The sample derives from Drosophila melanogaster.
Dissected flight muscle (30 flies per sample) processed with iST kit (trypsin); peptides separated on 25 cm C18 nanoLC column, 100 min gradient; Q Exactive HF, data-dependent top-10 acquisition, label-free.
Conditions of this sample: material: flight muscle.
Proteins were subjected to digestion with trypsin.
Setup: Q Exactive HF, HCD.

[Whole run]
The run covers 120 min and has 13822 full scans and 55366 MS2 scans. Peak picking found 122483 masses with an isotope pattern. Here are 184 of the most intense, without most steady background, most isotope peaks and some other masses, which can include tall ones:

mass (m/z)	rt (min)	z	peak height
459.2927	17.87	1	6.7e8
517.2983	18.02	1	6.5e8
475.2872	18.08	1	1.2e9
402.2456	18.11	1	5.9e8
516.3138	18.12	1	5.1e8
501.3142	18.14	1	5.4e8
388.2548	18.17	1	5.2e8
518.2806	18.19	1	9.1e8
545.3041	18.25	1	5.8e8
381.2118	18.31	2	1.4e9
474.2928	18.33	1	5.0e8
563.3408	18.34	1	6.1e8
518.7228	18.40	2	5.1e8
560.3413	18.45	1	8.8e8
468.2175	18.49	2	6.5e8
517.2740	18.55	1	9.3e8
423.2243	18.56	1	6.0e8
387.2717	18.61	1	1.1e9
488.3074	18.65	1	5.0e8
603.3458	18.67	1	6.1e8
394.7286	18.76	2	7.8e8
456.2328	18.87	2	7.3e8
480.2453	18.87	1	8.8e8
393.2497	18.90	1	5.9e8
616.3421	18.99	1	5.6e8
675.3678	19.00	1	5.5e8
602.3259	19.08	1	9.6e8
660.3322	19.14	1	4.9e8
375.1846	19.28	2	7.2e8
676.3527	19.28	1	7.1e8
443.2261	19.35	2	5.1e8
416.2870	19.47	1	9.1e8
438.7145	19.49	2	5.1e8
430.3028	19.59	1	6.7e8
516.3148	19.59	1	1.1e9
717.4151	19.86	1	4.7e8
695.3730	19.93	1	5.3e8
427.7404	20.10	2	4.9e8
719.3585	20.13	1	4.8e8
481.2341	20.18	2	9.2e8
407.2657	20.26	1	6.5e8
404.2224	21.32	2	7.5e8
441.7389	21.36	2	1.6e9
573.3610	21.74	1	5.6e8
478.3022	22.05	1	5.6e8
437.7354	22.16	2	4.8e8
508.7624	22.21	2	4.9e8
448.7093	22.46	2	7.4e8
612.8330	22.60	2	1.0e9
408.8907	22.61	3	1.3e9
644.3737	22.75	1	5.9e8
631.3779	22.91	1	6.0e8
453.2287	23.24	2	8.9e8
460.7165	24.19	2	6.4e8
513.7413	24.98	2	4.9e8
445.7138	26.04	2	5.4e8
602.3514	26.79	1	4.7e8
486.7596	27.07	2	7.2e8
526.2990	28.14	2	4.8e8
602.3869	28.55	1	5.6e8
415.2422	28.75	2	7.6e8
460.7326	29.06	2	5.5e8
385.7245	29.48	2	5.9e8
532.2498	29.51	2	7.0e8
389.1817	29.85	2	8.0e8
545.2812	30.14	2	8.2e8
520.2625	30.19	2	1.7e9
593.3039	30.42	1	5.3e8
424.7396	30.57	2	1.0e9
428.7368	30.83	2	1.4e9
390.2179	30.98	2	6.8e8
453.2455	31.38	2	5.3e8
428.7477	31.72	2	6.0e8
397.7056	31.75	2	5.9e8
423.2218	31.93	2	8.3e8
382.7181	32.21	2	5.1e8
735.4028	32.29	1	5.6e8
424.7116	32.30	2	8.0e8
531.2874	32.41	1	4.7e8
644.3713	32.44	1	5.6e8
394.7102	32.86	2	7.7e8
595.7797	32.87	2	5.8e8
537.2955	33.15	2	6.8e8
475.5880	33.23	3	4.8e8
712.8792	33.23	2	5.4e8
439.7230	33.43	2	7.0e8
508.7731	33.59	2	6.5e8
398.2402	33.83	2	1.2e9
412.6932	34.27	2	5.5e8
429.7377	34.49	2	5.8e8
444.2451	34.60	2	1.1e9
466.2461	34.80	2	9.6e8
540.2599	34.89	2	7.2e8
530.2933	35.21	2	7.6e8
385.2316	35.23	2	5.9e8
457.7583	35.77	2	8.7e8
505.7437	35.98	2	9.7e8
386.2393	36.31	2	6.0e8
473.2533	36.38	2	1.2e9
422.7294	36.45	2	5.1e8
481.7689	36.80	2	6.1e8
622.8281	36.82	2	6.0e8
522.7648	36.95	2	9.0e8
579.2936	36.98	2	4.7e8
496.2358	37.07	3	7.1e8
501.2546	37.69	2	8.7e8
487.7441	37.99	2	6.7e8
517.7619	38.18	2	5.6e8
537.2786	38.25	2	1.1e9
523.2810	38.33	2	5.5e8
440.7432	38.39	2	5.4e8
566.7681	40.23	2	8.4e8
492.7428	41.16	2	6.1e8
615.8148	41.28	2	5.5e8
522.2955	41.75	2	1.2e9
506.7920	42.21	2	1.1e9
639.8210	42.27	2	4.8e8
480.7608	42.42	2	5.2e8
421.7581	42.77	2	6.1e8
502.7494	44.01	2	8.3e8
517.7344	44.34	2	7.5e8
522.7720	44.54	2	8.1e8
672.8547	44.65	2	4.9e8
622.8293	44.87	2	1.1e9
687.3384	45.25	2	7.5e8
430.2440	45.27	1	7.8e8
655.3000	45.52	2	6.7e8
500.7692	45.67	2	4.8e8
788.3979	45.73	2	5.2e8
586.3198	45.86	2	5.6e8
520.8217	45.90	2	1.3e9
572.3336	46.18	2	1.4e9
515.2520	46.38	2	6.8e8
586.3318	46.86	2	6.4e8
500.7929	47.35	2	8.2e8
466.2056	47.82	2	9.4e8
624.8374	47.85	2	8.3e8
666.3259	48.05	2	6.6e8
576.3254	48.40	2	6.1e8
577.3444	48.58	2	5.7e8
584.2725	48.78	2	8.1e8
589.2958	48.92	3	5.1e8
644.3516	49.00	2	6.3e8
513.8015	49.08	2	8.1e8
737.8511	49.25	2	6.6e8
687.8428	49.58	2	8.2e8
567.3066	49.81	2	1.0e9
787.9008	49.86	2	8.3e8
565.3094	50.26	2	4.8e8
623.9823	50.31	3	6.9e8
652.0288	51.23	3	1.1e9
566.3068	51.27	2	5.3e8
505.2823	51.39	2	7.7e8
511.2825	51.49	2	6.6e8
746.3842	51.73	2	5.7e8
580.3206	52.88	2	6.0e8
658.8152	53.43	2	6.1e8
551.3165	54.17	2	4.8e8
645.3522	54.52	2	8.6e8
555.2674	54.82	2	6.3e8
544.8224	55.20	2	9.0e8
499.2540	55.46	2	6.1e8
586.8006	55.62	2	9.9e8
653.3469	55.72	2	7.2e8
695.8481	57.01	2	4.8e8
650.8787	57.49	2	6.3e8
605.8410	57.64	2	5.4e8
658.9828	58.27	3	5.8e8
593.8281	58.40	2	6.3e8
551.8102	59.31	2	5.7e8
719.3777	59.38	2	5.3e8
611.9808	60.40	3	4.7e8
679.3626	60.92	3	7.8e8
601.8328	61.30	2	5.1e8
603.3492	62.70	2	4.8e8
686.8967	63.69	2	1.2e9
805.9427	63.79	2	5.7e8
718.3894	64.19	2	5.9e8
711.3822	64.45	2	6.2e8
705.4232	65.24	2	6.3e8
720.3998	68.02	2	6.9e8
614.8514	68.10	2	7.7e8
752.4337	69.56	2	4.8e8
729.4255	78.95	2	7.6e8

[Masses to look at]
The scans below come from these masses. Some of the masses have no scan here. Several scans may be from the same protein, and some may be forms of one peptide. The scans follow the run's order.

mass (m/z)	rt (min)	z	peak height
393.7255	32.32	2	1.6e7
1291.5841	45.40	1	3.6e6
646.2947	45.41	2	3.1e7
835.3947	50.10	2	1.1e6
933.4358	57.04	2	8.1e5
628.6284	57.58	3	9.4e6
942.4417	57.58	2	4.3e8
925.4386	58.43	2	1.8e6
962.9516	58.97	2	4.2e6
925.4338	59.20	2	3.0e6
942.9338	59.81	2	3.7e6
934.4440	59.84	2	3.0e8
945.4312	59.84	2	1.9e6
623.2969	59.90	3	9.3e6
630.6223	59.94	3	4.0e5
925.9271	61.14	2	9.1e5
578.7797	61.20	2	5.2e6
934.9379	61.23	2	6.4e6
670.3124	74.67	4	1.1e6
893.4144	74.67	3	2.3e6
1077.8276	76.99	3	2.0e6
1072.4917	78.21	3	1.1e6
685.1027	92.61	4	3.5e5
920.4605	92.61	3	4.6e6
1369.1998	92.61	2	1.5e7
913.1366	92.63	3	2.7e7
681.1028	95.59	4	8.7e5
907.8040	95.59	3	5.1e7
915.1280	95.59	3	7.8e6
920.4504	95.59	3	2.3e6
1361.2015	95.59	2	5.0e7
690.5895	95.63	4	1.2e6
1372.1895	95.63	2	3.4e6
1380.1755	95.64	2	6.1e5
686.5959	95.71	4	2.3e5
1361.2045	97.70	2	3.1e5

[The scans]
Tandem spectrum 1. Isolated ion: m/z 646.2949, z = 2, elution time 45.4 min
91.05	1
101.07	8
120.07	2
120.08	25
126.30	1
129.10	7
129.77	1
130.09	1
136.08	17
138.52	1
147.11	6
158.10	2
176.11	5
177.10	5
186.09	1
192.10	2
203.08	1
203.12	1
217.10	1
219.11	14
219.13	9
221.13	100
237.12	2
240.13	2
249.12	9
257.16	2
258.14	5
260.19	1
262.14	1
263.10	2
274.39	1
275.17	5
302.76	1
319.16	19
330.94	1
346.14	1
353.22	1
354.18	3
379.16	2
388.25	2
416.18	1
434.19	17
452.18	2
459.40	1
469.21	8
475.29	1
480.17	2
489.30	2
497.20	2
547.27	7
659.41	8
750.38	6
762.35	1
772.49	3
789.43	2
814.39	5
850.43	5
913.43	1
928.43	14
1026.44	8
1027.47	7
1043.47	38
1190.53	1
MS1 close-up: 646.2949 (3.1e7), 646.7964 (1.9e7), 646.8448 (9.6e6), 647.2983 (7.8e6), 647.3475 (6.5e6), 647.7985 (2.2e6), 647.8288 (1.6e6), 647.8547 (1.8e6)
Best hit: TFDND[Dehydrated]GLIDGDK - 0.85
Peak annotations: immonium F = 120.08, y1-18 = 129.10, y1-17 = 130.09, y1 = 147.11, a2 = 221.13, b2 = 249.12, y2 = 262.14, int. FD = 263.10, y3 = 319.16, b3-18 = 346.14, y4-18 = 416.18, y4 = 434.19, y5 = 547.27, y8 = 814.39, y9 = 928.43, y10-17 = 1026.44, y10 = 1043.47, y11 = 1190.53

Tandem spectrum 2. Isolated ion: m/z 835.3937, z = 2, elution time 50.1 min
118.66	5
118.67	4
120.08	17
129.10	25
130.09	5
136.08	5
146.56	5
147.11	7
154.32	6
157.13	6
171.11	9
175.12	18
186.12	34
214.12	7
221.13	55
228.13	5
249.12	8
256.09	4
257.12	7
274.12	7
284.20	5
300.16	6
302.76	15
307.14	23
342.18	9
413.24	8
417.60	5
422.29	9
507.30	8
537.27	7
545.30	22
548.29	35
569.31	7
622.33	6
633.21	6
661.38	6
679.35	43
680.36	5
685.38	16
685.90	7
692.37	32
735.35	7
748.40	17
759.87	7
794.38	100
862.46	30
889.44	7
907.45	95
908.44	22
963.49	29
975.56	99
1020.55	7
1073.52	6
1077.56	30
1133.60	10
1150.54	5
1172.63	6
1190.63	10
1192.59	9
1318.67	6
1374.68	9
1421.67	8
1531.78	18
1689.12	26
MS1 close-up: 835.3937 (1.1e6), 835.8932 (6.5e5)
Compared with scan 1, this peptide measures about 378.20 Da heavier. The peaks in common include that scan's b2. Moved by the same mass: that scan's y8 to 1192.59 (y10 here), y10 to 1421.67 (y12 here).
Best hit: TFDNDGLIDGDK[Carbamidomethyl]FR - 0.75
Peak annotations: immonium F = 120.08, y1 = 175.12, a2 = 221.13, b2 = 249.12, int. GLI = 284.20, y3 = 507.30, y4 = 622.33, b6-17 = 633.21, y5 = 679.35, y6 = 794.38, y7-18 = 889.44, y7 = 907.45, y8 = 1020.55, y9 = 1077.56, y10 = 1192.59, y12 = 1421.67

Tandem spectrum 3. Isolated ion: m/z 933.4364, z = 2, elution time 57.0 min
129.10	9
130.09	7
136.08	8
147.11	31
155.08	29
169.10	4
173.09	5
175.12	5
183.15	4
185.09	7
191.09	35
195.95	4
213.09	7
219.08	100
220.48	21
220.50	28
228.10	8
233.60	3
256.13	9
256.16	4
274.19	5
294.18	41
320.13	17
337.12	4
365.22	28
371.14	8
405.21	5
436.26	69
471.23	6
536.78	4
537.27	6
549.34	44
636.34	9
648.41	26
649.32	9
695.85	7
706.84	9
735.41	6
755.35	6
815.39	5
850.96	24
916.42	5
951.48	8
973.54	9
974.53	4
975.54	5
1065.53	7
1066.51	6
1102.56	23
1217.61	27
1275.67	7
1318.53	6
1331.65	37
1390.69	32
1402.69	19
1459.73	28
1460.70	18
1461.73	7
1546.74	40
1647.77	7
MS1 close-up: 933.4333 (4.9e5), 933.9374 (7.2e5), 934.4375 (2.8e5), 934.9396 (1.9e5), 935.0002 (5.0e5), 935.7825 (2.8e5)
Best hit: M[Oxidation]ATSGANDED[Dehydrated]EVVIAAFK - 0.65; alternatively M[Oxidation]ATSGANDEDE[Dehydrated]VVIAAFK - 0.20
Peak annotations (best match): y1-18 = 129.10, y1-17 = 130.09, y1 = 147.11, b2-64 = 155.08, int. AT = 173.09, a2 = 191.09, b2 = 219.08, b3-64 = 256.13, int. IAA = 256.16, y2 = 294.18, b3 = 320.13, y3 = 365.22, y4 = 436.26, y5 = 549.34, y6 = 648.41, y16-18^2 = 815.39, y9 = 973.54, y10 = 1102.56, y11 = 1217.61, y12 = 1331.65, y13 = 1402.69, y15 = 1546.74, y16 = 1647.77

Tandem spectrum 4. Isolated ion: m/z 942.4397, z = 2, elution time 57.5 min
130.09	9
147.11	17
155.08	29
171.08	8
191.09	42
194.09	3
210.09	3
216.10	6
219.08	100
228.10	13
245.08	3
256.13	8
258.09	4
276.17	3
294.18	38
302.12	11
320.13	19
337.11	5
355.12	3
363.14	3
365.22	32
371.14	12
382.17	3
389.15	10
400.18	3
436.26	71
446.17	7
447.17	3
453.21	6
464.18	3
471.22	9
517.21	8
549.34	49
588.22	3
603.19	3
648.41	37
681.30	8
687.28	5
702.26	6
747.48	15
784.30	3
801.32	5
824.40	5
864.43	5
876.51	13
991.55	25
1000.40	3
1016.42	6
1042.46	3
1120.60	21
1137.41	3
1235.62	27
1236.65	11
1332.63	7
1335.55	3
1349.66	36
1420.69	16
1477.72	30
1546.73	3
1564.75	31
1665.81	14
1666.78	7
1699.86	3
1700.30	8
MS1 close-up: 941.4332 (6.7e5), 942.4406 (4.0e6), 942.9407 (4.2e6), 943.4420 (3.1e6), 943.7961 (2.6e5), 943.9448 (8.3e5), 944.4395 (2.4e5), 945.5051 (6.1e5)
Best hit: M[Oxidation]ATSGANDEDEVVIAAFK - 0.99
Peak annotations: y1-17 = 130.09, y1 = 147.11, b2-64 = 155.08, a2 = 191.09, int. SGA = 216.10, b2 = 219.08, int. DE = 245.08, b3-64 = 256.13, y2-18 = 276.17, y2 = 294.18, b3-18 = 302.12, b3 = 320.13, y3 = 365.22, b4-18 = 389.15, b5-64 = 400.18, y4 = 436.26, b5-18 = 446.17, b5 = 464.18, b6-64 = 471.22, b6-18 = 517.21, y5 = 549.34, y6 = 648.41, y7 = 747.48, y16-18^2 = 824.40, y8 = 876.51, y9 = 991.55, y10 = 1120.60, b11 = 1137.41, y11 = 1235.62, y12-17 = 1332.63, b13 = 1335.55, y12 = 1349.66, y13 = 1420.69, y14 = 1477.72, y15-18 = 1546.73, y15 = 1564.75, y16 = 1665.81

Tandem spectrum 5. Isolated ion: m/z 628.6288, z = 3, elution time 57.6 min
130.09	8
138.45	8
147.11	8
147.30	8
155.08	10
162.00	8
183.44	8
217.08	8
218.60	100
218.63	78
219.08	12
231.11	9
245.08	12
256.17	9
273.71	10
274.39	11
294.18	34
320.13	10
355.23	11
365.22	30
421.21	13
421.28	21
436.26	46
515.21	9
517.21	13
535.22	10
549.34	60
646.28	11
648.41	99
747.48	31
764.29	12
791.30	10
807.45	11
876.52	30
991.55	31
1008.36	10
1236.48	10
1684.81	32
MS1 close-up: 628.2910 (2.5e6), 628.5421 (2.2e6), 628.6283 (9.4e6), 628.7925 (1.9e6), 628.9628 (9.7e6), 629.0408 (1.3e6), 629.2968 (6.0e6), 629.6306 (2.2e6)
The same neutral mass as scan 4, at another charge and at about the same time. Recurring here: that scan's y2, y3, y4, y5, y6, y7, y8 and y9.
Best hit: M[Oxidation]ATSGANDEDEVVIAAFK - 0.99
Peak annotations: y1-17 = 130.09, y1 = 147.11, b2-64 = 155.08, int. DE-28 = 217.08, b2 = 219.08, int. DE = 245.08, int. IAA = 256.17, y2 = 294.18, b3 = 320.13, y3 = 365.22, y4 = 436.26, b6-18 = 517.21, b6 = 535.22, y5 = 549.34, y6 = 648.41, y7 = 747.48, b8 = 764.29, y8 = 876.52, y9 = 991.55, b10 = 1008.36, b12 = 1236.48

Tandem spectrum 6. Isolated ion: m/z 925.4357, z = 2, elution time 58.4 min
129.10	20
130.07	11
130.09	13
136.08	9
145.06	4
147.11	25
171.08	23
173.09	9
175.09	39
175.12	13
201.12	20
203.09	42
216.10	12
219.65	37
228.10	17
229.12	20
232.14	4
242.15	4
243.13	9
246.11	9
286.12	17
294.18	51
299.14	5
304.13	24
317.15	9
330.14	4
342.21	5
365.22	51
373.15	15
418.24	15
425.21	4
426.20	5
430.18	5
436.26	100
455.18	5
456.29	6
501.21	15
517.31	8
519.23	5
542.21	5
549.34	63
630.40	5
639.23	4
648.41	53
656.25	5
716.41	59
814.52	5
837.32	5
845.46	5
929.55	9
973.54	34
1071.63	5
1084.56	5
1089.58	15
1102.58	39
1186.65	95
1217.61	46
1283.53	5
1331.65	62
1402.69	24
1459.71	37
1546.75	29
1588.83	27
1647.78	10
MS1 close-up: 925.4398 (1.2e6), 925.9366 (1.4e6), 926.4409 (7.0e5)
Against scan 5, this peptide measures about 34.01 Da lighter. The peaks in common include that scan's y1, y2, y3, y4, y5 and y6.
Best hit: MATSGANDED[Dehydrated]EVVIAAFK - 0.70; alternatively MATSGANDEDE[Dehydrated]VVIAAFK - 0.20
Peak annotations (best match): y1-18 = 129.10, y1-17 = 130.09, int. SG = 145.06, y1 = 147.11, int. AT = 173.09, a2 = 175.09, int. EV-28 = 201.12, b2 = 203.09, int. SGA = 216.10, int. TSG-18 = 228.10, int. EV = 229.12, int. TSG = 246.11, b3-18 = 286.12, y2 = 294.18, b3 = 304.13, int. ATSG = 317.15, int. SGAN = 330.14, y3 = 365.22, b4-18 = 373.15, int. D[Dehydrated]EVV = 425.21, b5-18 = 430.18, y4 = 436.26, int. ED[Dehydrated]EV = 455.18, b6-18 = 501.21, b6 = 519.23, y5 = 549.34, y6 = 648.41, y9 = 973.54, y10 = 1102.58, y11 = 1217.61, b13-18 = 1283.53, y12 = 1331.65, y13 = 1402.69, y14 = 1459.71, y15 = 1546.75, y16 = 1647.78

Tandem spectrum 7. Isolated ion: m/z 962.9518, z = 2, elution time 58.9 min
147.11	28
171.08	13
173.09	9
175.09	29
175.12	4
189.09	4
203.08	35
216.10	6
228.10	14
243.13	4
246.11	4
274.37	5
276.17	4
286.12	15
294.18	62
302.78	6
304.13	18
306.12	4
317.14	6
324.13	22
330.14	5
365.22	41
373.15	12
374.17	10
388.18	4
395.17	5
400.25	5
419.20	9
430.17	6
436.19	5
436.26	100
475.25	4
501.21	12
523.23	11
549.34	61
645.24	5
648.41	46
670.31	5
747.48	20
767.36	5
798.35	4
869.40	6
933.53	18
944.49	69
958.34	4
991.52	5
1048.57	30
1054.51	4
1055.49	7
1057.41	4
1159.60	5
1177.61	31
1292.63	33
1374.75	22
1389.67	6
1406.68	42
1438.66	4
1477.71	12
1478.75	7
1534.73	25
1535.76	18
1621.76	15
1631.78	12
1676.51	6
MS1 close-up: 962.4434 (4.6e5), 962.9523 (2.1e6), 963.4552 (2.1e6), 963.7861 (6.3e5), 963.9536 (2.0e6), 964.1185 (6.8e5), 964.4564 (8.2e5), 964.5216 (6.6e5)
Compared with scan 4, the neutral mass is about 41.02 Da heavier. Shared peaks include scan 4's y1, y2, y3, y4, y5, y6 and y7.
Best hit: MATSGANDEDE[Carbamidomethyl]VVIAAFK - 0.90
Peak annotations: y1 = 147.11, int. TS-18 = 171.08, int. AT = 173.09, a2 = 175.09, int. TS = 189.09, b2 = 203.08, int. SGA = 216.10, int. TSG-18 = 228.10, int. TSG = 246.11, y2-18 = 276.17, b3-18 = 286.12, y2 = 294.18, b3 = 304.13, int. ATSG = 317.14, y3 = 365.22, b4-18 = 373.15, b5-18 = 430.17, y4 = 436.26, b6-18 = 501.21, y5 = 549.34, y6 = 648.41, y7 = 747.48, y8 = 933.53, y9 = 1048.57, y10-18 = 1159.60, y10 = 1177.61, y11 = 1292.63, y12-17 = 1389.67, y12 = 1406.68, y13 = 1477.71, y14 = 1534.73, y15 = 1621.76

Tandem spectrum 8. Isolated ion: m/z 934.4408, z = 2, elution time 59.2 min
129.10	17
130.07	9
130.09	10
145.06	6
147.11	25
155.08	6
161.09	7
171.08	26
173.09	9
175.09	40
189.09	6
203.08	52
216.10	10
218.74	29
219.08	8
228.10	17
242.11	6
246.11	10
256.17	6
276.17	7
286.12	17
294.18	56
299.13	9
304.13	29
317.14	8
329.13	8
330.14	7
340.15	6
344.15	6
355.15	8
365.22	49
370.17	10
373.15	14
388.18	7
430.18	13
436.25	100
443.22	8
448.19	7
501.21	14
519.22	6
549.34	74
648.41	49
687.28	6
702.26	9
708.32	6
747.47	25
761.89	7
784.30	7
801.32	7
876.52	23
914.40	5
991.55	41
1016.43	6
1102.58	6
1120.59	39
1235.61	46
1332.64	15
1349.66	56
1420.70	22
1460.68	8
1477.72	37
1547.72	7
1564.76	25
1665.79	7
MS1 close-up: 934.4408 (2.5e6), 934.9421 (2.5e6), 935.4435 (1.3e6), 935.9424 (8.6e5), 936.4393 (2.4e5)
Compared with scan 7, this peptide measures about 57.02 Da lighter. The peaks in common include scan 7's b3, y1, y2, y3, y4, y5, y6 and y7. Moved by the same mass: that scan's y8 to 876.52, y9 to 991.55, y10 to 1120.59, y11 to 1235.61, y12 to 1349.66.
Best hit: MATSGANDEDEVVIAAFK - 0.99
Peak annotations: y1-18 = 129.10, y1-17 = 130.09, int. SG = 145.06, y1 = 147.11, int. AT-18 = 155.08, int. TS-28 = 161.09, int. TS-18 = 171.08, int. AT = 173.09, a2 = 175.09, int. TS = 189.09, b2 = 203.08, int. SGA = 216.10, int. TSG-18 = 228.10, int. TSG = 246.11, int. IAA = 256.17, y2-18 = 276.17, b3-18 = 286.12, y2 = 294.18, b3 = 304.13, int. ATSG = 317.14, int. SGAN = 330.14, int. DEV = 344.15, y3 = 365.22, b4-18 = 373.15, b5-18 = 430.18, y4 = 436.25, b5 = 448.19, b6-18 = 501.21, b6 = 519.22, y5 = 549.34, y6 = 648.41, y7 = 747.47, y8 = 876.52, y9 = 991.55, y10-18 = 1102.58, y10 = 1120.59, y11 = 1235.61, y12-17 = 1332.64, y12 = 1349.66, y13 = 1420.70, y14-17 = 1460.68, y14 = 1477.72, y15-17 = 1547.72, y15 = 1564.76, y16 = 1665.79

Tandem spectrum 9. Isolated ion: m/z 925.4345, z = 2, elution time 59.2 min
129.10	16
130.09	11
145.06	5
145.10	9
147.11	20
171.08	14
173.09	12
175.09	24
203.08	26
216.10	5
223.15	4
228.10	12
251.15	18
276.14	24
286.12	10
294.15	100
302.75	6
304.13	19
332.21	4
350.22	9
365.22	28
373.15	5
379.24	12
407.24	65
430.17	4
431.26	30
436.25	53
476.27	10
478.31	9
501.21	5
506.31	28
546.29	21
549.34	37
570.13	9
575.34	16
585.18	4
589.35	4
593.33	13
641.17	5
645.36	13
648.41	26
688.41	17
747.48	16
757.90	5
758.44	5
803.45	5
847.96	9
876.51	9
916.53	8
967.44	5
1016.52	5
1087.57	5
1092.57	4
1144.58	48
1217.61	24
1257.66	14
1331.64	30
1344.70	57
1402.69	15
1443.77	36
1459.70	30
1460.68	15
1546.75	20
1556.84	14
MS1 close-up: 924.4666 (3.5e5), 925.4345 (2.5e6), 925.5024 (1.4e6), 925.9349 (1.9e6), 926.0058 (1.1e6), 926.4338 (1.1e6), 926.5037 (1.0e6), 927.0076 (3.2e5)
Relative to scan 8, this peptide measures about 18.01 Da lighter. Shared peaks include scan 8's b3, y1, y3, y4, y5, y6, y7 and y8. Shifted by that mass: that scan's y11 to 1217.61, y12 to 1331.64, y13 to 1402.69, y14 to 1459.70, y15 to 1546.75.
Best hit: MATSGANDED[Dehydrated]EVVIAAFK - 0.80; alternatively MATSGAND[Dehydrated]EDEVVIAAFK - 0.05
Peak annotations (best match): y1-18 = 129.10, y1-17 = 130.09, y1 = 147.11, a2 = 175.09, b2 = 203.08, int. SGA = 216.10, b3-18 = 286.12, b3 = 304.13, y3 = 365.22, b4-18 = 373.15, b5-18 = 430.17, y4 = 436.25, b6-18 = 501.21, y5 = 549.34, y6 = 648.41, y7 = 747.48, y8 = 876.51, y11 = 1217.61, y12 = 1331.64, y13 = 1402.69, y14 = 1459.70, y15 = 1546.75

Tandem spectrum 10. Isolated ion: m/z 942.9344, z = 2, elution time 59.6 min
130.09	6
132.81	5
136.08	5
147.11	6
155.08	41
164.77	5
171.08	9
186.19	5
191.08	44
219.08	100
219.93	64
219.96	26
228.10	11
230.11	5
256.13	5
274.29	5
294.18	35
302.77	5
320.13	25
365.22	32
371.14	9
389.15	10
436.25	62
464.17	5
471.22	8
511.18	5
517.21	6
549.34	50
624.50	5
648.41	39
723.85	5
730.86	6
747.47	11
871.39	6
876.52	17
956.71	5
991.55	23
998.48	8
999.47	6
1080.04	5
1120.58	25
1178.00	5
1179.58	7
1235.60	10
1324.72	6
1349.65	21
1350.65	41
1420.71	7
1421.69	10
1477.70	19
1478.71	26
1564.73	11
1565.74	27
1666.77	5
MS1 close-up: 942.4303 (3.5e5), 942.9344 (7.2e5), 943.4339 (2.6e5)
Compared with scan 4, the neutral mass is about 0.99 Da heavier. Shared peaks include scan 4's y4, y5, y6, y7, y8, y9, y10 and y11. Moved by the same mass: that scan's y12 to 1350.65, y13 to 1421.69, y14 to 1478.71, y15 to 1565.74, y16 to 1666.77.
Best hit: M[Oxidation]ATSGAN[Deamidated]DEDEVVIAAFK - 0.98
Peak annotations: y1-17 = 130.09, y1 = 147.11, b2-64 = 155.08, a2 = 191.08, b2 = 219.08, b3-64 = 256.13, y2 = 294.18, b3 = 320.13, y3 = 365.22, b4-18 = 389.15, y4 = 436.25, b5 = 464.17, b6-64 = 471.22, b6-18 = 517.21, y5 = 549.34, y6 = 648.41, y14-18^2 = 730.86, y7 = 747.47, y8 = 876.52, y9 = 991.55, y10 = 1120.58, y11 = 1235.60, y12 = 1350.65, y13 = 1421.69, y14 = 1478.71, y15 = 1565.74, y16 = 1666.77

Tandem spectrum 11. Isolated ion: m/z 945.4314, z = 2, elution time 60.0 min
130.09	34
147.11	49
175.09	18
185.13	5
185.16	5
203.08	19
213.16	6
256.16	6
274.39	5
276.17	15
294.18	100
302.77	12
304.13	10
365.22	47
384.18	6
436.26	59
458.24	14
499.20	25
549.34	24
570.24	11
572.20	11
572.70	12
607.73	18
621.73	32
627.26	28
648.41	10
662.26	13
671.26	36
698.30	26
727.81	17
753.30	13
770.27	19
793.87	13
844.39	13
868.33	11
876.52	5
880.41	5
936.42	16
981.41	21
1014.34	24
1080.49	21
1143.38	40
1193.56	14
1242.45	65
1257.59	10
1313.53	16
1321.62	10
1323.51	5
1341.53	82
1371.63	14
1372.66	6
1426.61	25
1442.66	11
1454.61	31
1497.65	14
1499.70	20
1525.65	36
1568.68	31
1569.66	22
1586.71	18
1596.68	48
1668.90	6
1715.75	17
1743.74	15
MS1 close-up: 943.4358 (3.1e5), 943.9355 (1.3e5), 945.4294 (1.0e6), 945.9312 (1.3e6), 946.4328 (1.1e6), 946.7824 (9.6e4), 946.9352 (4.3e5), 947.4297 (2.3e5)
Relative to scan 8, this peptide measures about 21.98 Da heavier. The peaks in common include scan 8's b3, y1, y2, y3, y4, y5, y6 and y8. Moved by the same mass: that scan's y11 to 1257.59, y12 to 1371.63, y13 to 1442.66, y14 to 1499.70.
Best hit: MATSGANDEDEVVIAAFK + a sodium ion in place of a proton (+21.982 Da) (site open) - 0.90
Peak annotations: y1-17 = 130.09, y1 = 147.11, a2 = 175.09, int. IA = 185.13, int. VI-28 = 185.16, b2 = 203.08, int. VI = 213.16, int. IAA = 256.16, y2-18 = 276.17, y2 = 294.18, b3 = 304.13, y3 = 365.22, y4 = 436.26, y5 = 549.34, y6 = 648.41, b8 = 770.27, y15^2 = 793.87, y16^2 = 844.39, y8 = 876.52, p-18^2 = 936.42, b10 = 1014.34, b11 = 1143.38, b12 = 1242.45, y11 = 1257.59, a13 = 1313.53, b13-18 = 1323.51, b13 = 1341.53, y12 = 1371.63, a14 = 1426.61, y13 = 1442.66, b14 = 1454.61, a15 = 1497.65, y14 = 1499.70, b15 = 1525.65, a16 = 1568.68, b16 = 1596.68, a17 = 1715.75, b17 = 1743.74

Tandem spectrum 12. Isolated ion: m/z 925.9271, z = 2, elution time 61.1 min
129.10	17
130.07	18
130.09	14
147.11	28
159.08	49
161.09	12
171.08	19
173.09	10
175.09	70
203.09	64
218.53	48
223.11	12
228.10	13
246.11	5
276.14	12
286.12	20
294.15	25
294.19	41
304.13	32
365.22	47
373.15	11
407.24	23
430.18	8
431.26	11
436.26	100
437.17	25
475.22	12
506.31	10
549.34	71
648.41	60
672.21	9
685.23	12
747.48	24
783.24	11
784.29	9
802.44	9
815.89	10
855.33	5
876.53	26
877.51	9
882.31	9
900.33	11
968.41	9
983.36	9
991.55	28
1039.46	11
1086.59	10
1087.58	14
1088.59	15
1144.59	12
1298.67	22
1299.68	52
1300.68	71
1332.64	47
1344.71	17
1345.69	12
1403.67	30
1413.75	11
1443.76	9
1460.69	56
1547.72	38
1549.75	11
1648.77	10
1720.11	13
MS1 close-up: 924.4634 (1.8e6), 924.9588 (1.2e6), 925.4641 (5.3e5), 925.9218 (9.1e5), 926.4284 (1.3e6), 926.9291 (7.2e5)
Relative to scan 8, this peptide measures about 17.03 Da lighter. Recurring here: that scan's y1, y3, y4, y5, y6, y7, y8 and y9. Moved by the same mass: that scan's y12 to 1332.64, y13 to 1403.67, y14 to 1460.69, y15 to 1547.72, y16 to 1648.77.
Best hit: MATSGAN[Ammonia-loss]DEDEVVIAAFK - 0.70
Peak annotations: y1-18 = 129.10, y1-17 = 130.09, y1 = 147.11, int. AT = 173.09, a2 = 175.09, b2 = 203.09, int. TSG-18 = 228.10, int. TSG = 246.11, b3-18 = 286.12, b3 = 304.13, y3 = 365.22, b4-18 = 373.15, b5-18 = 430.18, y4 = 436.26, y5 = 549.34, y6 = 648.41, y7 = 747.48, y16-18^2 = 815.89, y8 = 876.53, y9 = 991.55, y12 = 1332.64, y13 = 1403.67, y14 = 1460.69, y15 = 1547.72, y16 = 1648.77

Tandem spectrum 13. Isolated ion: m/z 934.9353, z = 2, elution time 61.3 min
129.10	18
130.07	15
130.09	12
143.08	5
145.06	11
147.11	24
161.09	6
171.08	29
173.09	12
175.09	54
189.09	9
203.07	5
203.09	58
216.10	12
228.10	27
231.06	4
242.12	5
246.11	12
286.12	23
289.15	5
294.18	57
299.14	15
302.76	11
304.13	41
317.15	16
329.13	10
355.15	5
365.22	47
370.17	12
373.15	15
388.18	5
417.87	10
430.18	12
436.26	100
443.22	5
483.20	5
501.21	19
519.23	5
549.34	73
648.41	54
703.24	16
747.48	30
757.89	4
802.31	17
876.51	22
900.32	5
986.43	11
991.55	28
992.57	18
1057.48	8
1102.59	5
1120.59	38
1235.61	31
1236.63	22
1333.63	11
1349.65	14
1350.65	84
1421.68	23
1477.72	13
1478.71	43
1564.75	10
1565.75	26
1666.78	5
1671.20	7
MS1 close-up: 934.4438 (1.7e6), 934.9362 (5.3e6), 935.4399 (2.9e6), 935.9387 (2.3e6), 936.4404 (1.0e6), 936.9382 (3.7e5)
Compared with scan 8, this peptide measures about 0.99 Da heavier. The peaks in common include scan 8's y4, y5, y6, y7, y8, y9, y10 and y11. Shifted by that mass: that scan's y12 to 1350.65, y13 to 1421.68, y14 to 1478.71, y15 to 1565.75, y16 to 1666.78.
Best hit: MATSGAN[Deamidated]DEDEVVIAAFK - 0.98
Peak annotations: y1-18 = 129.10, y1-17 = 130.09, int. AA = 143.08, int. SG = 145.06, y1 = 147.11, int. TS-28 = 161.09, int. TS-18 = 171.08, int. AT = 173.09, a2 = 175.09, int. TS = 189.09, int. N[Deamidated]D-28 = 203.07, b2 = 203.09, int. SGA = 216.10, int. TSG-18 = 228.10, int. N[Deamidated]D = 231.06, int. TSG = 246.11, b3-18 = 286.12, y2 = 294.18, b3 = 304.13, int. ATSG = 317.15, y3 = 365.22, b4-18 = 373.15, b5-18 = 430.18, y4 = 436.26, b6-18 = 501.21, b6 = 519.23, y5 = 549.34, y6 = 648.41, y7 = 747.48, y8 = 876.51, y9 = 991.55, y10-18 = 1102.59, y10 = 1120.59, y11 = 1235.61, y12-17 = 1333.63, y12 = 1350.65, y13 = 1421.68, y14 = 1478.71, y15 = 1565.75, y16 = 1666.78

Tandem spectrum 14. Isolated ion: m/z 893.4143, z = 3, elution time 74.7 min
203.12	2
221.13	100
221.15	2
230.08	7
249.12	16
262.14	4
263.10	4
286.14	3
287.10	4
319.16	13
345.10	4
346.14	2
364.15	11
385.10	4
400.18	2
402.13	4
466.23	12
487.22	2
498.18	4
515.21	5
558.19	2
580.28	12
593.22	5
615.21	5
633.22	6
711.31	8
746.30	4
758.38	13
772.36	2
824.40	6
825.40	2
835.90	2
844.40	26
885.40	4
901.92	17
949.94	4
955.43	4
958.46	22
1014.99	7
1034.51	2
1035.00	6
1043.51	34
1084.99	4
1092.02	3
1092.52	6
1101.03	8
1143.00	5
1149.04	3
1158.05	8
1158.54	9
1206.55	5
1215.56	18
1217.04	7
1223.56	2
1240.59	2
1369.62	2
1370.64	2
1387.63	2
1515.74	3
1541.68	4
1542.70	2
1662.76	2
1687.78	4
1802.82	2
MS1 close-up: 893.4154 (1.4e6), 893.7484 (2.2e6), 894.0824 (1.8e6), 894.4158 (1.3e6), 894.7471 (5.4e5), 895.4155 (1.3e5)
Relative to scan 1, the neutral mass is about 1386.65 Da heavier. Shared peaks include that scan's b2, y2 and y3.
Best hit: TFDNDGLIDGDKFREMLMNFGDK - 0.99
Peak annotations: a2 = 221.13, int. DN = 230.08, b2 = 249.12, y2 = 262.14, int. FD = 263.10, int. DGL = 286.14, int. NDG = 287.10, y3 = 319.16, int. DND = 345.10, b3-18 = 346.14, b3 = 364.15, int. NDGL = 400.18, int. DNDG = 402.13, y4 = 466.23, y5 = 580.28, b5 = 593.22, b6-17 = 633.22, y6 = 711.31, b7-17 = 746.30, y12^2 = 758.38, y20^3 = 772.36, y7 = 824.40, y14-17^2 = 835.90, y14^2 = 844.40, y15^2 = 901.92, y16-17^2 = 949.94, y8 = 955.43, y16^2 = 958.46, y17^2 = 1014.99, y18-18^2 = 1034.51, y18-17^2 = 1035.00, y18^2 = 1043.51, y19-18^2 = 1092.02, y19-17^2 = 1092.52, y19^2 = 1101.03, y20-18^2 = 1149.04, y20^2 = 1158.05, y21-18^2 = 1206.55, y21^2 = 1215.56, y10-17 = 1223.56, y10 = 1240.59, y11-17 = 1370.64, y11 = 1387.63, y12 = 1515.74, y14 = 1687.78, y15 = 1802.82

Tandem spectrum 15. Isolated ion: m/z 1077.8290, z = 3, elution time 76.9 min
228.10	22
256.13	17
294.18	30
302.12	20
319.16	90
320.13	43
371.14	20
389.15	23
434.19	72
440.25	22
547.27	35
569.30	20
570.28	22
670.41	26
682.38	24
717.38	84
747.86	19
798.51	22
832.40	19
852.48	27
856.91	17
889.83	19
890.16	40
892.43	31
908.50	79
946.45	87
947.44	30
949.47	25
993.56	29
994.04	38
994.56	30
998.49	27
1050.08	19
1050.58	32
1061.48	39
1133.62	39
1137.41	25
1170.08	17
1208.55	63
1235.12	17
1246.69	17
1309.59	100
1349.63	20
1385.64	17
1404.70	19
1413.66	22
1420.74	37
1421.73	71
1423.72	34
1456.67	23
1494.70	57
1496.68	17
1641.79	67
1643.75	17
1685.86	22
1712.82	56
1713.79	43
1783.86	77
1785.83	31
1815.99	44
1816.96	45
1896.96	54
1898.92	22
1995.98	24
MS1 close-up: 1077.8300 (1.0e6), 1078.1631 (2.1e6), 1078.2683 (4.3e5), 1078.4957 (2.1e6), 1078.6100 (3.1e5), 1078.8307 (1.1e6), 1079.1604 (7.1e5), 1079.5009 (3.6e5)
Against scan 4, this peptide measures about 1347.60 Da heavier. Shared peaks include scan 4's b3 and b11. Shifted by that mass: that scan's y1 to 1494.70 (y13 here), y2 to 1641.79 (y14 here), y3 to 1712.82 (y15 here), y4 to 1783.86 (y16 here), y5 to 1896.96 (y17 here).
Best hit: M[Oxidation]ATSGANDEDEVVIAAFK[Carbamidomethyl]TFDNDGLIDGDK - 0.90
Peak annotations: b3-64 = 256.13, b3-18 = 302.12, y3 = 319.16, b3 = 320.13, b4-18 = 389.15, y4 = 434.19, y5 = 547.27, y7 = 717.38, y13^2 = 747.86, y8 = 832.40, y15^2 = 856.91, y16^2 = 892.43, y9 = 946.45, y18^2 = 998.49, y10 = 1061.48, b11 = 1137.41, y21^2 = 1170.08, y11 = 1208.55, y12 = 1309.59, y27^2 = 1456.67, y13 = 1494.70, y14 = 1641.79, y15 = 1712.82, y16 = 1783.86, y17 = 1896.96, y18 = 1995.98

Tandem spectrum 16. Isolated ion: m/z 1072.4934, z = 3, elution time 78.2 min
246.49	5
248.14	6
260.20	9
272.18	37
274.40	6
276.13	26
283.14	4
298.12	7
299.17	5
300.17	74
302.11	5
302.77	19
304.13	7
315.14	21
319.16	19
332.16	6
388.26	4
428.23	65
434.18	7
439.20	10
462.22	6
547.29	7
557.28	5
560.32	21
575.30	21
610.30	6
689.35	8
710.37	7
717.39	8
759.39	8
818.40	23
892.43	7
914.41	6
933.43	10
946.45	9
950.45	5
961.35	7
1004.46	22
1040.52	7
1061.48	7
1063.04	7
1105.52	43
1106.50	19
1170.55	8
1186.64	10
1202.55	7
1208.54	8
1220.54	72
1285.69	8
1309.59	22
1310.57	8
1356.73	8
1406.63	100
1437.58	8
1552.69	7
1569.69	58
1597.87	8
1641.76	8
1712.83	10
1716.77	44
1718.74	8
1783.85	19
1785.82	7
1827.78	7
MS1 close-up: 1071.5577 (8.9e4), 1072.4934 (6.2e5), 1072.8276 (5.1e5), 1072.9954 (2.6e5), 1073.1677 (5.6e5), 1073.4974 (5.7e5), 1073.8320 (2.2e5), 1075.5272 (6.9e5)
Best hit: MATSGANDEDEVVIAAFK[Carbamidomethyl]TFDNDGLIDGDK - 0.40
Peak annotations: a3 = 276.13, b3 = 304.13, y3 = 319.16, y4 = 434.18, y7 = 717.39, y16^2 = 892.43, y9 = 946.45, b19^2 = 1004.46, y10 = 1061.48, y11 = 1208.54, y12 = 1309.59, y14 = 1641.76, y15 = 1712.83, y16 = 1783.85

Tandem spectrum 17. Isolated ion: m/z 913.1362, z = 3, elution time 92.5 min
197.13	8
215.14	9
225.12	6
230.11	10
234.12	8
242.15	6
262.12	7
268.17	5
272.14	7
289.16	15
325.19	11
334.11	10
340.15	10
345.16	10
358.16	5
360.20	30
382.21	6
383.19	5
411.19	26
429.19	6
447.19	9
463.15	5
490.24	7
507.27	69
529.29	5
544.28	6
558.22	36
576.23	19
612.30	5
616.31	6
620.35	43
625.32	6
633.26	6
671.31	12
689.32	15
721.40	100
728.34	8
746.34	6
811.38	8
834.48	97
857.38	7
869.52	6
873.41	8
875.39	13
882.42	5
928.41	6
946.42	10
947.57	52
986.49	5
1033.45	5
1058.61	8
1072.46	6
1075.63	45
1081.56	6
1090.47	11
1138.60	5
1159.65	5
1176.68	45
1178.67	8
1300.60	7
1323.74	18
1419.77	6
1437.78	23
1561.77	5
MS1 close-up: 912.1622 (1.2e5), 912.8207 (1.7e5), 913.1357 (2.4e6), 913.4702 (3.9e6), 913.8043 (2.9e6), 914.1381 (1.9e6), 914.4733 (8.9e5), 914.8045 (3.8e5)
Best hit: ELDAM[Oxidation]LGEASGPINFTQLLTLFANR - 0.99
Peak annotations: a2 = 215.14, b2-18 = 225.12, int. TQ = 230.11, int. NF-28 = 234.12, int. QL = 242.15, int. NF = 262.12, int. GPI = 268.17, y2-17 = 272.14, y2 = 289.16, int. PIN = 325.19, int. DAM[Oxidation] = 334.11, b3-18 = 340.15, b3 = 358.16, y3 = 360.20, int. GPIN = 382.21, b4-18 = 411.19, b4 = 429.19, int. LDAM[Oxidation] = 447.19, y4-17 = 490.24, y4 = 507.27, b5-18 = 558.22, b5 = 576.23, y5 = 620.35, b6-64 = 625.32, b6-18 = 671.31, b6 = 689.32, y6 = 721.40, b7-18 = 728.34, b7 = 746.34, b8-64 = 811.38, y7 = 834.48, b8-18 = 857.38, b8 = 875.39, b9-64 = 882.42, b9-18 = 928.41, b9 = 946.42, y8 = 947.57, b10 = 1033.45, y9-17 = 1058.61, b11-18 = 1072.46, y9 = 1075.63, b11 = 1090.47, y10-17 = 1159.65, y10 = 1176.68, b13 = 1300.60, y11 = 1323.74, y12-18 = 1419.77, y12 = 1437.78

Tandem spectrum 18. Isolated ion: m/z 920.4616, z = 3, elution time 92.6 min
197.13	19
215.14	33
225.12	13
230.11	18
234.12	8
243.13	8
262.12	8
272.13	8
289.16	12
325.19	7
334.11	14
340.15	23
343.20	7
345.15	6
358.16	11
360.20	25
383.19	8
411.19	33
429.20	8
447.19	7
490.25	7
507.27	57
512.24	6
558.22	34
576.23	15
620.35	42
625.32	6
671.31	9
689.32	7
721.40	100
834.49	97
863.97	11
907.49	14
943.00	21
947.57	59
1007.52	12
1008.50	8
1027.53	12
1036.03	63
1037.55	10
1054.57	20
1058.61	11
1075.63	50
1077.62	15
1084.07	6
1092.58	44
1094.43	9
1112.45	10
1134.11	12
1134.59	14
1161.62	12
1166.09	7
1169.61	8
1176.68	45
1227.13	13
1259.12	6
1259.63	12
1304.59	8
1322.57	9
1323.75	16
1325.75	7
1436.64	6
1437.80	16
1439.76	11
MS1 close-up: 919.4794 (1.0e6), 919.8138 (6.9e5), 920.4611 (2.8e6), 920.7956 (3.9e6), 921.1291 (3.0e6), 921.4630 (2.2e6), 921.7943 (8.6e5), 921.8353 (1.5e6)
Best hit: unassigned

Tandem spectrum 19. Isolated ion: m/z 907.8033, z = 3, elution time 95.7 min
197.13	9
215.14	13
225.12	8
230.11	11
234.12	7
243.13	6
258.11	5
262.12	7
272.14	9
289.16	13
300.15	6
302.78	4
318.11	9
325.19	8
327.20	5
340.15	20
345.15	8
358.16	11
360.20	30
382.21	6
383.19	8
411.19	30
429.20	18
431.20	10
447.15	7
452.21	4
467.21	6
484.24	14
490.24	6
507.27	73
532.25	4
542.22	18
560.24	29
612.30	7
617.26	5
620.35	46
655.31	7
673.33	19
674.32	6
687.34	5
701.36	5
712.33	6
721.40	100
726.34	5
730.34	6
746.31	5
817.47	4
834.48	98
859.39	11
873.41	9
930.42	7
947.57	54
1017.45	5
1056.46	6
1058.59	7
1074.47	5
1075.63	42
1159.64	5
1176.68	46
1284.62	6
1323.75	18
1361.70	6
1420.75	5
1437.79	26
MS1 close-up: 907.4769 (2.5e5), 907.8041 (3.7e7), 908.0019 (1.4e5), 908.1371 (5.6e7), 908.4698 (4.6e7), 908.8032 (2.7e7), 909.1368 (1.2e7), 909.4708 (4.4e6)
Relative to scan 17, this peptide measures about 16.00 Da lighter. Recurring here: scan 17's y5, y6, y7, y8, y9, y10, y11 and y12. Shifted by that mass: scan 17's b5 to 560.24, b6 to 673.33, b7 to 730.34, b8 to 859.39, b9 to 930.42.
Best hit: ELDAMLGEASGPINFTQLLTLFANR - 0.99
Peak annotations: a2 = 215.14, b2-18 = 225.12, int. TQ = 230.11, int. NF-28 = 234.12, b2 = 243.13, int. GEA = 258.11, int. NF = 262.12, y2-17 = 272.14, y2 = 289.16, int. LDA = 300.15, int. DAM = 318.11, int. PIN = 325.19, b3-18 = 340.15, b3 = 358.16, y3 = 360.20, int. GPIN = 382.21, b4-18 = 411.19, b4 = 429.20, int. LDAM = 431.20, y4-17 = 490.24, y4 = 507.27, b5-18 = 542.22, b5 = 560.24, y5 = 620.35, b6-18 = 655.31, b6 = 673.33, int. PINFTQ = 701.36, b7-18 = 712.33, y6 = 721.40, b7 = 730.34, y7 = 834.48, b8 = 859.39, b9 = 930.42, y8 = 947.57, b10 = 1017.45, b11-18 = 1056.46, y9-17 = 1058.59, b11 = 1074.47, y9 = 1075.63, y10-17 = 1159.64, y10 = 1176.68, b13 = 1284.62, y11 = 1323.75, y12-17 = 1420.75, y12 = 1437.79

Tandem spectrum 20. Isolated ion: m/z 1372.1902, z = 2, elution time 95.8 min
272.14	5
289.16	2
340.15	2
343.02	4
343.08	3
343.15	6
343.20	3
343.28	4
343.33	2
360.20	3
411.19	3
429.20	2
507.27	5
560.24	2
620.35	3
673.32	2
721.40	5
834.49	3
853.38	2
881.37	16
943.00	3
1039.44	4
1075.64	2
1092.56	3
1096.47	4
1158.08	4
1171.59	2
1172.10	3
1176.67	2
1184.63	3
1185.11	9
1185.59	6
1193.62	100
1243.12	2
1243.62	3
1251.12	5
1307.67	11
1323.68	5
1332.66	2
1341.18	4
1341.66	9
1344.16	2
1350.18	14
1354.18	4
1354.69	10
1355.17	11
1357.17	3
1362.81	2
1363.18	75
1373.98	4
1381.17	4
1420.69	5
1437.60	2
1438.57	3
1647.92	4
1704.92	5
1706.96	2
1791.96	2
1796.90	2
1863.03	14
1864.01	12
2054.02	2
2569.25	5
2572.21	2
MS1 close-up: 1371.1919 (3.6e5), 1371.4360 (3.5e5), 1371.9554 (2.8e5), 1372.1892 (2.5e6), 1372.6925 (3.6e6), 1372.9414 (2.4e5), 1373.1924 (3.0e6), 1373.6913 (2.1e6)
Compared with scan 19, this peptide measures about 21.98 Da heavier. The peaks in common include that scan's y2, y3, y4, y5, y6, y7, y9 and y10. Shifted by that mass: scan 19's b8 to 881.37, b10 to 1039.44, b11 to 1096.47.
Best hit: ELDAMLGEASGPINFTQLLTLFANR and a sodium ion in place of a proton (+21.982 Da), position not fixed by the fragments - 0.90
Peak annotations: y2-17 = 272.14, y2 = 289.16, b3-18 = 340.15, y3 = 360.20, b4-18 = 411.19, b4 = 429.20, y4 = 507.27, b5 = 560.24, y5 = 620.35, b6 = 673.32, y6 = 721.40, y7 = 834.49, a8 = 853.38, b8 = 881.37, b10 = 1039.44, y9 = 1075.64, y20^2 = 1092.56, b11 = 1096.47, y21^2 = 1158.08, y10 = 1176.67, y22-18^2 = 1184.63, y22-17^2 = 1185.11, y22^2 = 1193.62, y23^2 = 1251.12, y24^2 = 1307.67, p-18^2 = 1363.18, y14 = 1647.92, y15 = 1704.92, y16 = 1791.96, y17 = 1863.03, y19-17 = 2054.02, b24 = 2569.25

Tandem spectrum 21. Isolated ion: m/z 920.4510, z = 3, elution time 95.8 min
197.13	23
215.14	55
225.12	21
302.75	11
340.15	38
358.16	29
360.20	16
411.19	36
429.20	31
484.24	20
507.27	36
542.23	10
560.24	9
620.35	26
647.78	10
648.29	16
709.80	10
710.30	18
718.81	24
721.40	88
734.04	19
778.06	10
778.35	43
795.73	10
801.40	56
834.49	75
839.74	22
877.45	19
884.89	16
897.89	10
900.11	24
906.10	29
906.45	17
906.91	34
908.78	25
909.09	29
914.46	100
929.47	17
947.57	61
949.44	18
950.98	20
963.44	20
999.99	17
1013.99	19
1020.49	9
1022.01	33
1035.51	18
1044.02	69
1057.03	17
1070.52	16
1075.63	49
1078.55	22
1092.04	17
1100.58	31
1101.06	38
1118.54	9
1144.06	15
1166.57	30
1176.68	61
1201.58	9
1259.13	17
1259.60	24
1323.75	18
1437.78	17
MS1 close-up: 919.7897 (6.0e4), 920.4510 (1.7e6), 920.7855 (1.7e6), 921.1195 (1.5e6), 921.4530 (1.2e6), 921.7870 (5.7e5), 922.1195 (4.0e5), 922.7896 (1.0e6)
Against scan 19, the neutral mass is about 37.94 Da heavier. Recurring here: scan 19's y5, y6, y7, y8, y9, y10, y11 and y12.
Best hit: ELDAMLGEASGPINFTQLLTLFANR plus a calcium ion in place of two protons (+37.947 Da), site not determined - 0.90
Peak annotations: a2 = 215.14, b2-18 = 225.12, b3-18 = 340.15, b3 = 358.16, y3 = 360.20, b4-18 = 411.19, b4 = 429.20, y4 = 507.27, b5-18 = 542.23, b5 = 560.24, y5 = 620.35, y6 = 721.40, y22^3 = 801.40, y7 = 834.49, y23^3 = 839.74, p-18^3 = 914.46, y8 = 947.57, y19-17^2 = 1035.51, y19^2 = 1044.02, y9 = 1075.63, y20-17^2 = 1092.04, y20^2 = 1100.58, y10 = 1176.68, y22^2 = 1201.58, y23^2 = 1259.13, y11 = 1323.75, y12 = 1437.78

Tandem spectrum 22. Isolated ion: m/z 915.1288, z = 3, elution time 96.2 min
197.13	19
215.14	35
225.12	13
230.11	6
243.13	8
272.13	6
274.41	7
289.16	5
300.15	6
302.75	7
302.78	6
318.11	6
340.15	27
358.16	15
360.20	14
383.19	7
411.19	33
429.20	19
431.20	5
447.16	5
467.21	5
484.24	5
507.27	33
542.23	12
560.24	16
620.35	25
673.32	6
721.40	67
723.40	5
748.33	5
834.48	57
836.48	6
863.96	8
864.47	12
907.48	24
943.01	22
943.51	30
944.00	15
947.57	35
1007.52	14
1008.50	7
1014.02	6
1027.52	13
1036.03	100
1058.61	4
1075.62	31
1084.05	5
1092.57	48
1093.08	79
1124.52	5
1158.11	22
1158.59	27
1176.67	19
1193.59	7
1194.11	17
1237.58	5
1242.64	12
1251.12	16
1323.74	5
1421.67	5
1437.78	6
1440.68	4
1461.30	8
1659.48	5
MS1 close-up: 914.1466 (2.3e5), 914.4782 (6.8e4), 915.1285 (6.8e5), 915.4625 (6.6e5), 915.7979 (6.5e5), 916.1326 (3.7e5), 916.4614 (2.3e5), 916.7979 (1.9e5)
Same neutral mass and time as scan 20, whose y5, y6, y7, y9, y10, y20^2, y21^2 and y23^2 are here too. So it is probably the same peptide, although on its own this scan gives no match.
Best hit: none found

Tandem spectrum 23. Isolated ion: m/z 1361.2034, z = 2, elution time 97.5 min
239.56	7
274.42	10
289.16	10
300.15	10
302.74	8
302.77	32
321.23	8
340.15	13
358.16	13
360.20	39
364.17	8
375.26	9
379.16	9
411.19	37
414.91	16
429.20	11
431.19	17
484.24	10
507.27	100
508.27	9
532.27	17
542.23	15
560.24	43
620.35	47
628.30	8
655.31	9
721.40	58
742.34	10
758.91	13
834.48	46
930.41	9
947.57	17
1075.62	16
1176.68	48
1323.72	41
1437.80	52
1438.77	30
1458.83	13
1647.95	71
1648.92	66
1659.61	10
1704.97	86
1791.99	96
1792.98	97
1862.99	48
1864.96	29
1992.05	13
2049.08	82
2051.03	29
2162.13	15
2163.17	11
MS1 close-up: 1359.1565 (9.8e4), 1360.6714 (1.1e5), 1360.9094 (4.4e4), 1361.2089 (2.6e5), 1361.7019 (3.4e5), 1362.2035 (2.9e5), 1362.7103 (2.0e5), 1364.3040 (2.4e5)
Same neutral mass as scan 19, in a different charge state, but 2 min later. Recurring here: that scan's y5, y6, y7, y8, y9, y10, y11 and y12.
Best hit: ELDAMLGEASGPINFTQLLTLFANR - 0.99
Peak annotations: y2 = 289.16, int. LDA = 300.15, b3-18 = 340.15, b3 = 358.16, y3 = 360.20, b4-18 = 411.19, b4 = 429.20, int. LDAM = 431.19, y4 = 507.27, b5-18 = 542.23, b5 = 560.24, y5 = 620.35, b6-18 = 655.31, y6 = 721.40, y7 = 834.48, b9 = 930.41, y8 = 947.57, y9 = 1075.62, y10 = 1176.68, y11 = 1323.72, y12 = 1437.80, y14 = 1647.95, y15 = 1704.97, y16 = 1791.99, y17 = 1862.99, y18 = 1992.05, y19 = 2049.08, y20 = 2162.13

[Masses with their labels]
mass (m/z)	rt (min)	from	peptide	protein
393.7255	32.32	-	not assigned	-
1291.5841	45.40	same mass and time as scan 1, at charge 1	TFDND[Dehydrated]GLIDGDK	Mlc2
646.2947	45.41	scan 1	TFDND[Dehydrated]GLIDGDK	Mlc2
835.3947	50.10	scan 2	TFDNDGLIDGDK[Carbamidomethyl]FR (uncertain)	Mlc2, if the peptide is right
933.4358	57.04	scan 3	M[Oxidation]ATSGANDED[Dehydrated]EVVIAAFK (site uncertain)	Mlc2
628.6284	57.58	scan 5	M[Oxidation]ATSGANDEDEVVIAAFK	Mlc2
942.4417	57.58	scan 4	M[Oxidation]ATSGANDEDEVVIAAFK	Mlc2
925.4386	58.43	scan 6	MATSGANDED[Dehydrated]EVVIAAFK (site uncertain)	Mlc2
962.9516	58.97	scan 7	MATSGANDEDE[Carbamidomethyl]VVIAAFK	Mlc2
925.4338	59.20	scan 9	MATSGANDED[Dehydrated]EVVIAAFK (site uncertain)	Mlc2
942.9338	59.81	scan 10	M[Oxidation]ATSGAN[Deamidated]DEDEVVIAAFK	Mlc2
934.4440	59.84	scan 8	MATSGANDEDEVVIAAFK	Mlc2
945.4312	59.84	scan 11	MATSGANDEDEVVIAAFK with a sodium ion in place of a proton (+21.982 Da); the site is not settled	Mlc2
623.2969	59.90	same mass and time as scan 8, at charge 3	MATSGANDEDEVVIAAFK	Mlc2
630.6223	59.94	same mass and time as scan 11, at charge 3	MATSGANDEDEVVIAAFK and a sodium ion in place of a proton (+21.982 Da), position not fixed by the fragments	Mlc2
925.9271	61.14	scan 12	MATSGAN[Ammonia-loss]DEDEVVIAAFK (uncertain)	Mlc2, if the peptide is right
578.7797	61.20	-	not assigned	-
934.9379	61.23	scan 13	MATSGAN[Deamidated]DEDEVVIAAFK	Mlc2
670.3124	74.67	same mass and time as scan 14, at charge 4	TFDNDGLIDGDKFREMLMNFGDK	Mlc2
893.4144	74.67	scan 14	TFDNDGLIDGDKFREMLMNFGDK	Mlc2
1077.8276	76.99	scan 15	M[Oxidation]ATSGANDEDEVVIAAFK[Carbamidomethyl]TFDNDGLIDGDK	Mlc2
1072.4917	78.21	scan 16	MATSGANDEDEVVIAAFK[Carbamidomethyl]TFDNDGLIDGDK (only a guess)	Mlc2, if the peptide is right
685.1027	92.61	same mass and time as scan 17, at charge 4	ELDAM[Oxidation]LGEASGPINFTQLLTLFANR	Mlc2
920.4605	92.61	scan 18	not assigned	-
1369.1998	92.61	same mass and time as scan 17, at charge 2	ELDAM[Oxidation]LGEASGPINFTQLLTLFANR	Mlc2
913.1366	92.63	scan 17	ELDAM[Oxidation]LGEASGPINFTQLLTLFANR	Mlc2
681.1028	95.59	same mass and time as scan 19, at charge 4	ELDAMLGEASGPINFTQLLTLFANR	Mlc2
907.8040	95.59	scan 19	ELDAMLGEASGPINFTQLLTLFANR	Mlc2
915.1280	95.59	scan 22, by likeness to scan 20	ELDAMLGEASGPINFTQLLTLFANR, carrying a sodium ion in place of a proton (+21.982 Da) at an undetermined site	Mlc2
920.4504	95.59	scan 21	ELDAMLGEASGPINFTQLLTLFANR plus a calcium ion in place of two protons (+37.947 Da), site not determined	Mlc2
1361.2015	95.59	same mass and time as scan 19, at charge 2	ELDAMLGEASGPINFTQLLTLFANR	Mlc2
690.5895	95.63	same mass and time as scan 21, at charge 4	ELDAMLGEASGPINFTQLLTLFANR with a calcium ion in place of two protons (+37.947 Da); the site is not settled	Mlc2
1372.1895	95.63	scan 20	ELDAMLGEASGPINFTQLLTLFANR with a sodium ion in place of a proton (+21.982 Da) (unlocalised)	Mlc2
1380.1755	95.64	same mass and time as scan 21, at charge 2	ELDAMLGEASGPINFTQLLTLFANR with a calcium ion in place of two protons (+37.947 Da); the site is not settled	Mlc2
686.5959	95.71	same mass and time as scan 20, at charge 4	ELDAMLGEASGPINFTQLLTLFANR + a sodium ion in place of a proton (+21.982 Da) (site open)	Mlc2
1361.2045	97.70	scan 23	ELDAMLGEASGPINFTQLLTLFANR	Mlc2

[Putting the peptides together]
- Scans 1, 3, 4, 5, 6, 7, 8, 9, 10, 11, 13, 14, 15, 17, 19, 20, 21 and 23: 5 peptides of Myosin regulatory light chain 2 (Mlc2, P18432). These scans cover residues 115-180 of its 222 residues. Scans 2, 12 and 16 may belong here too.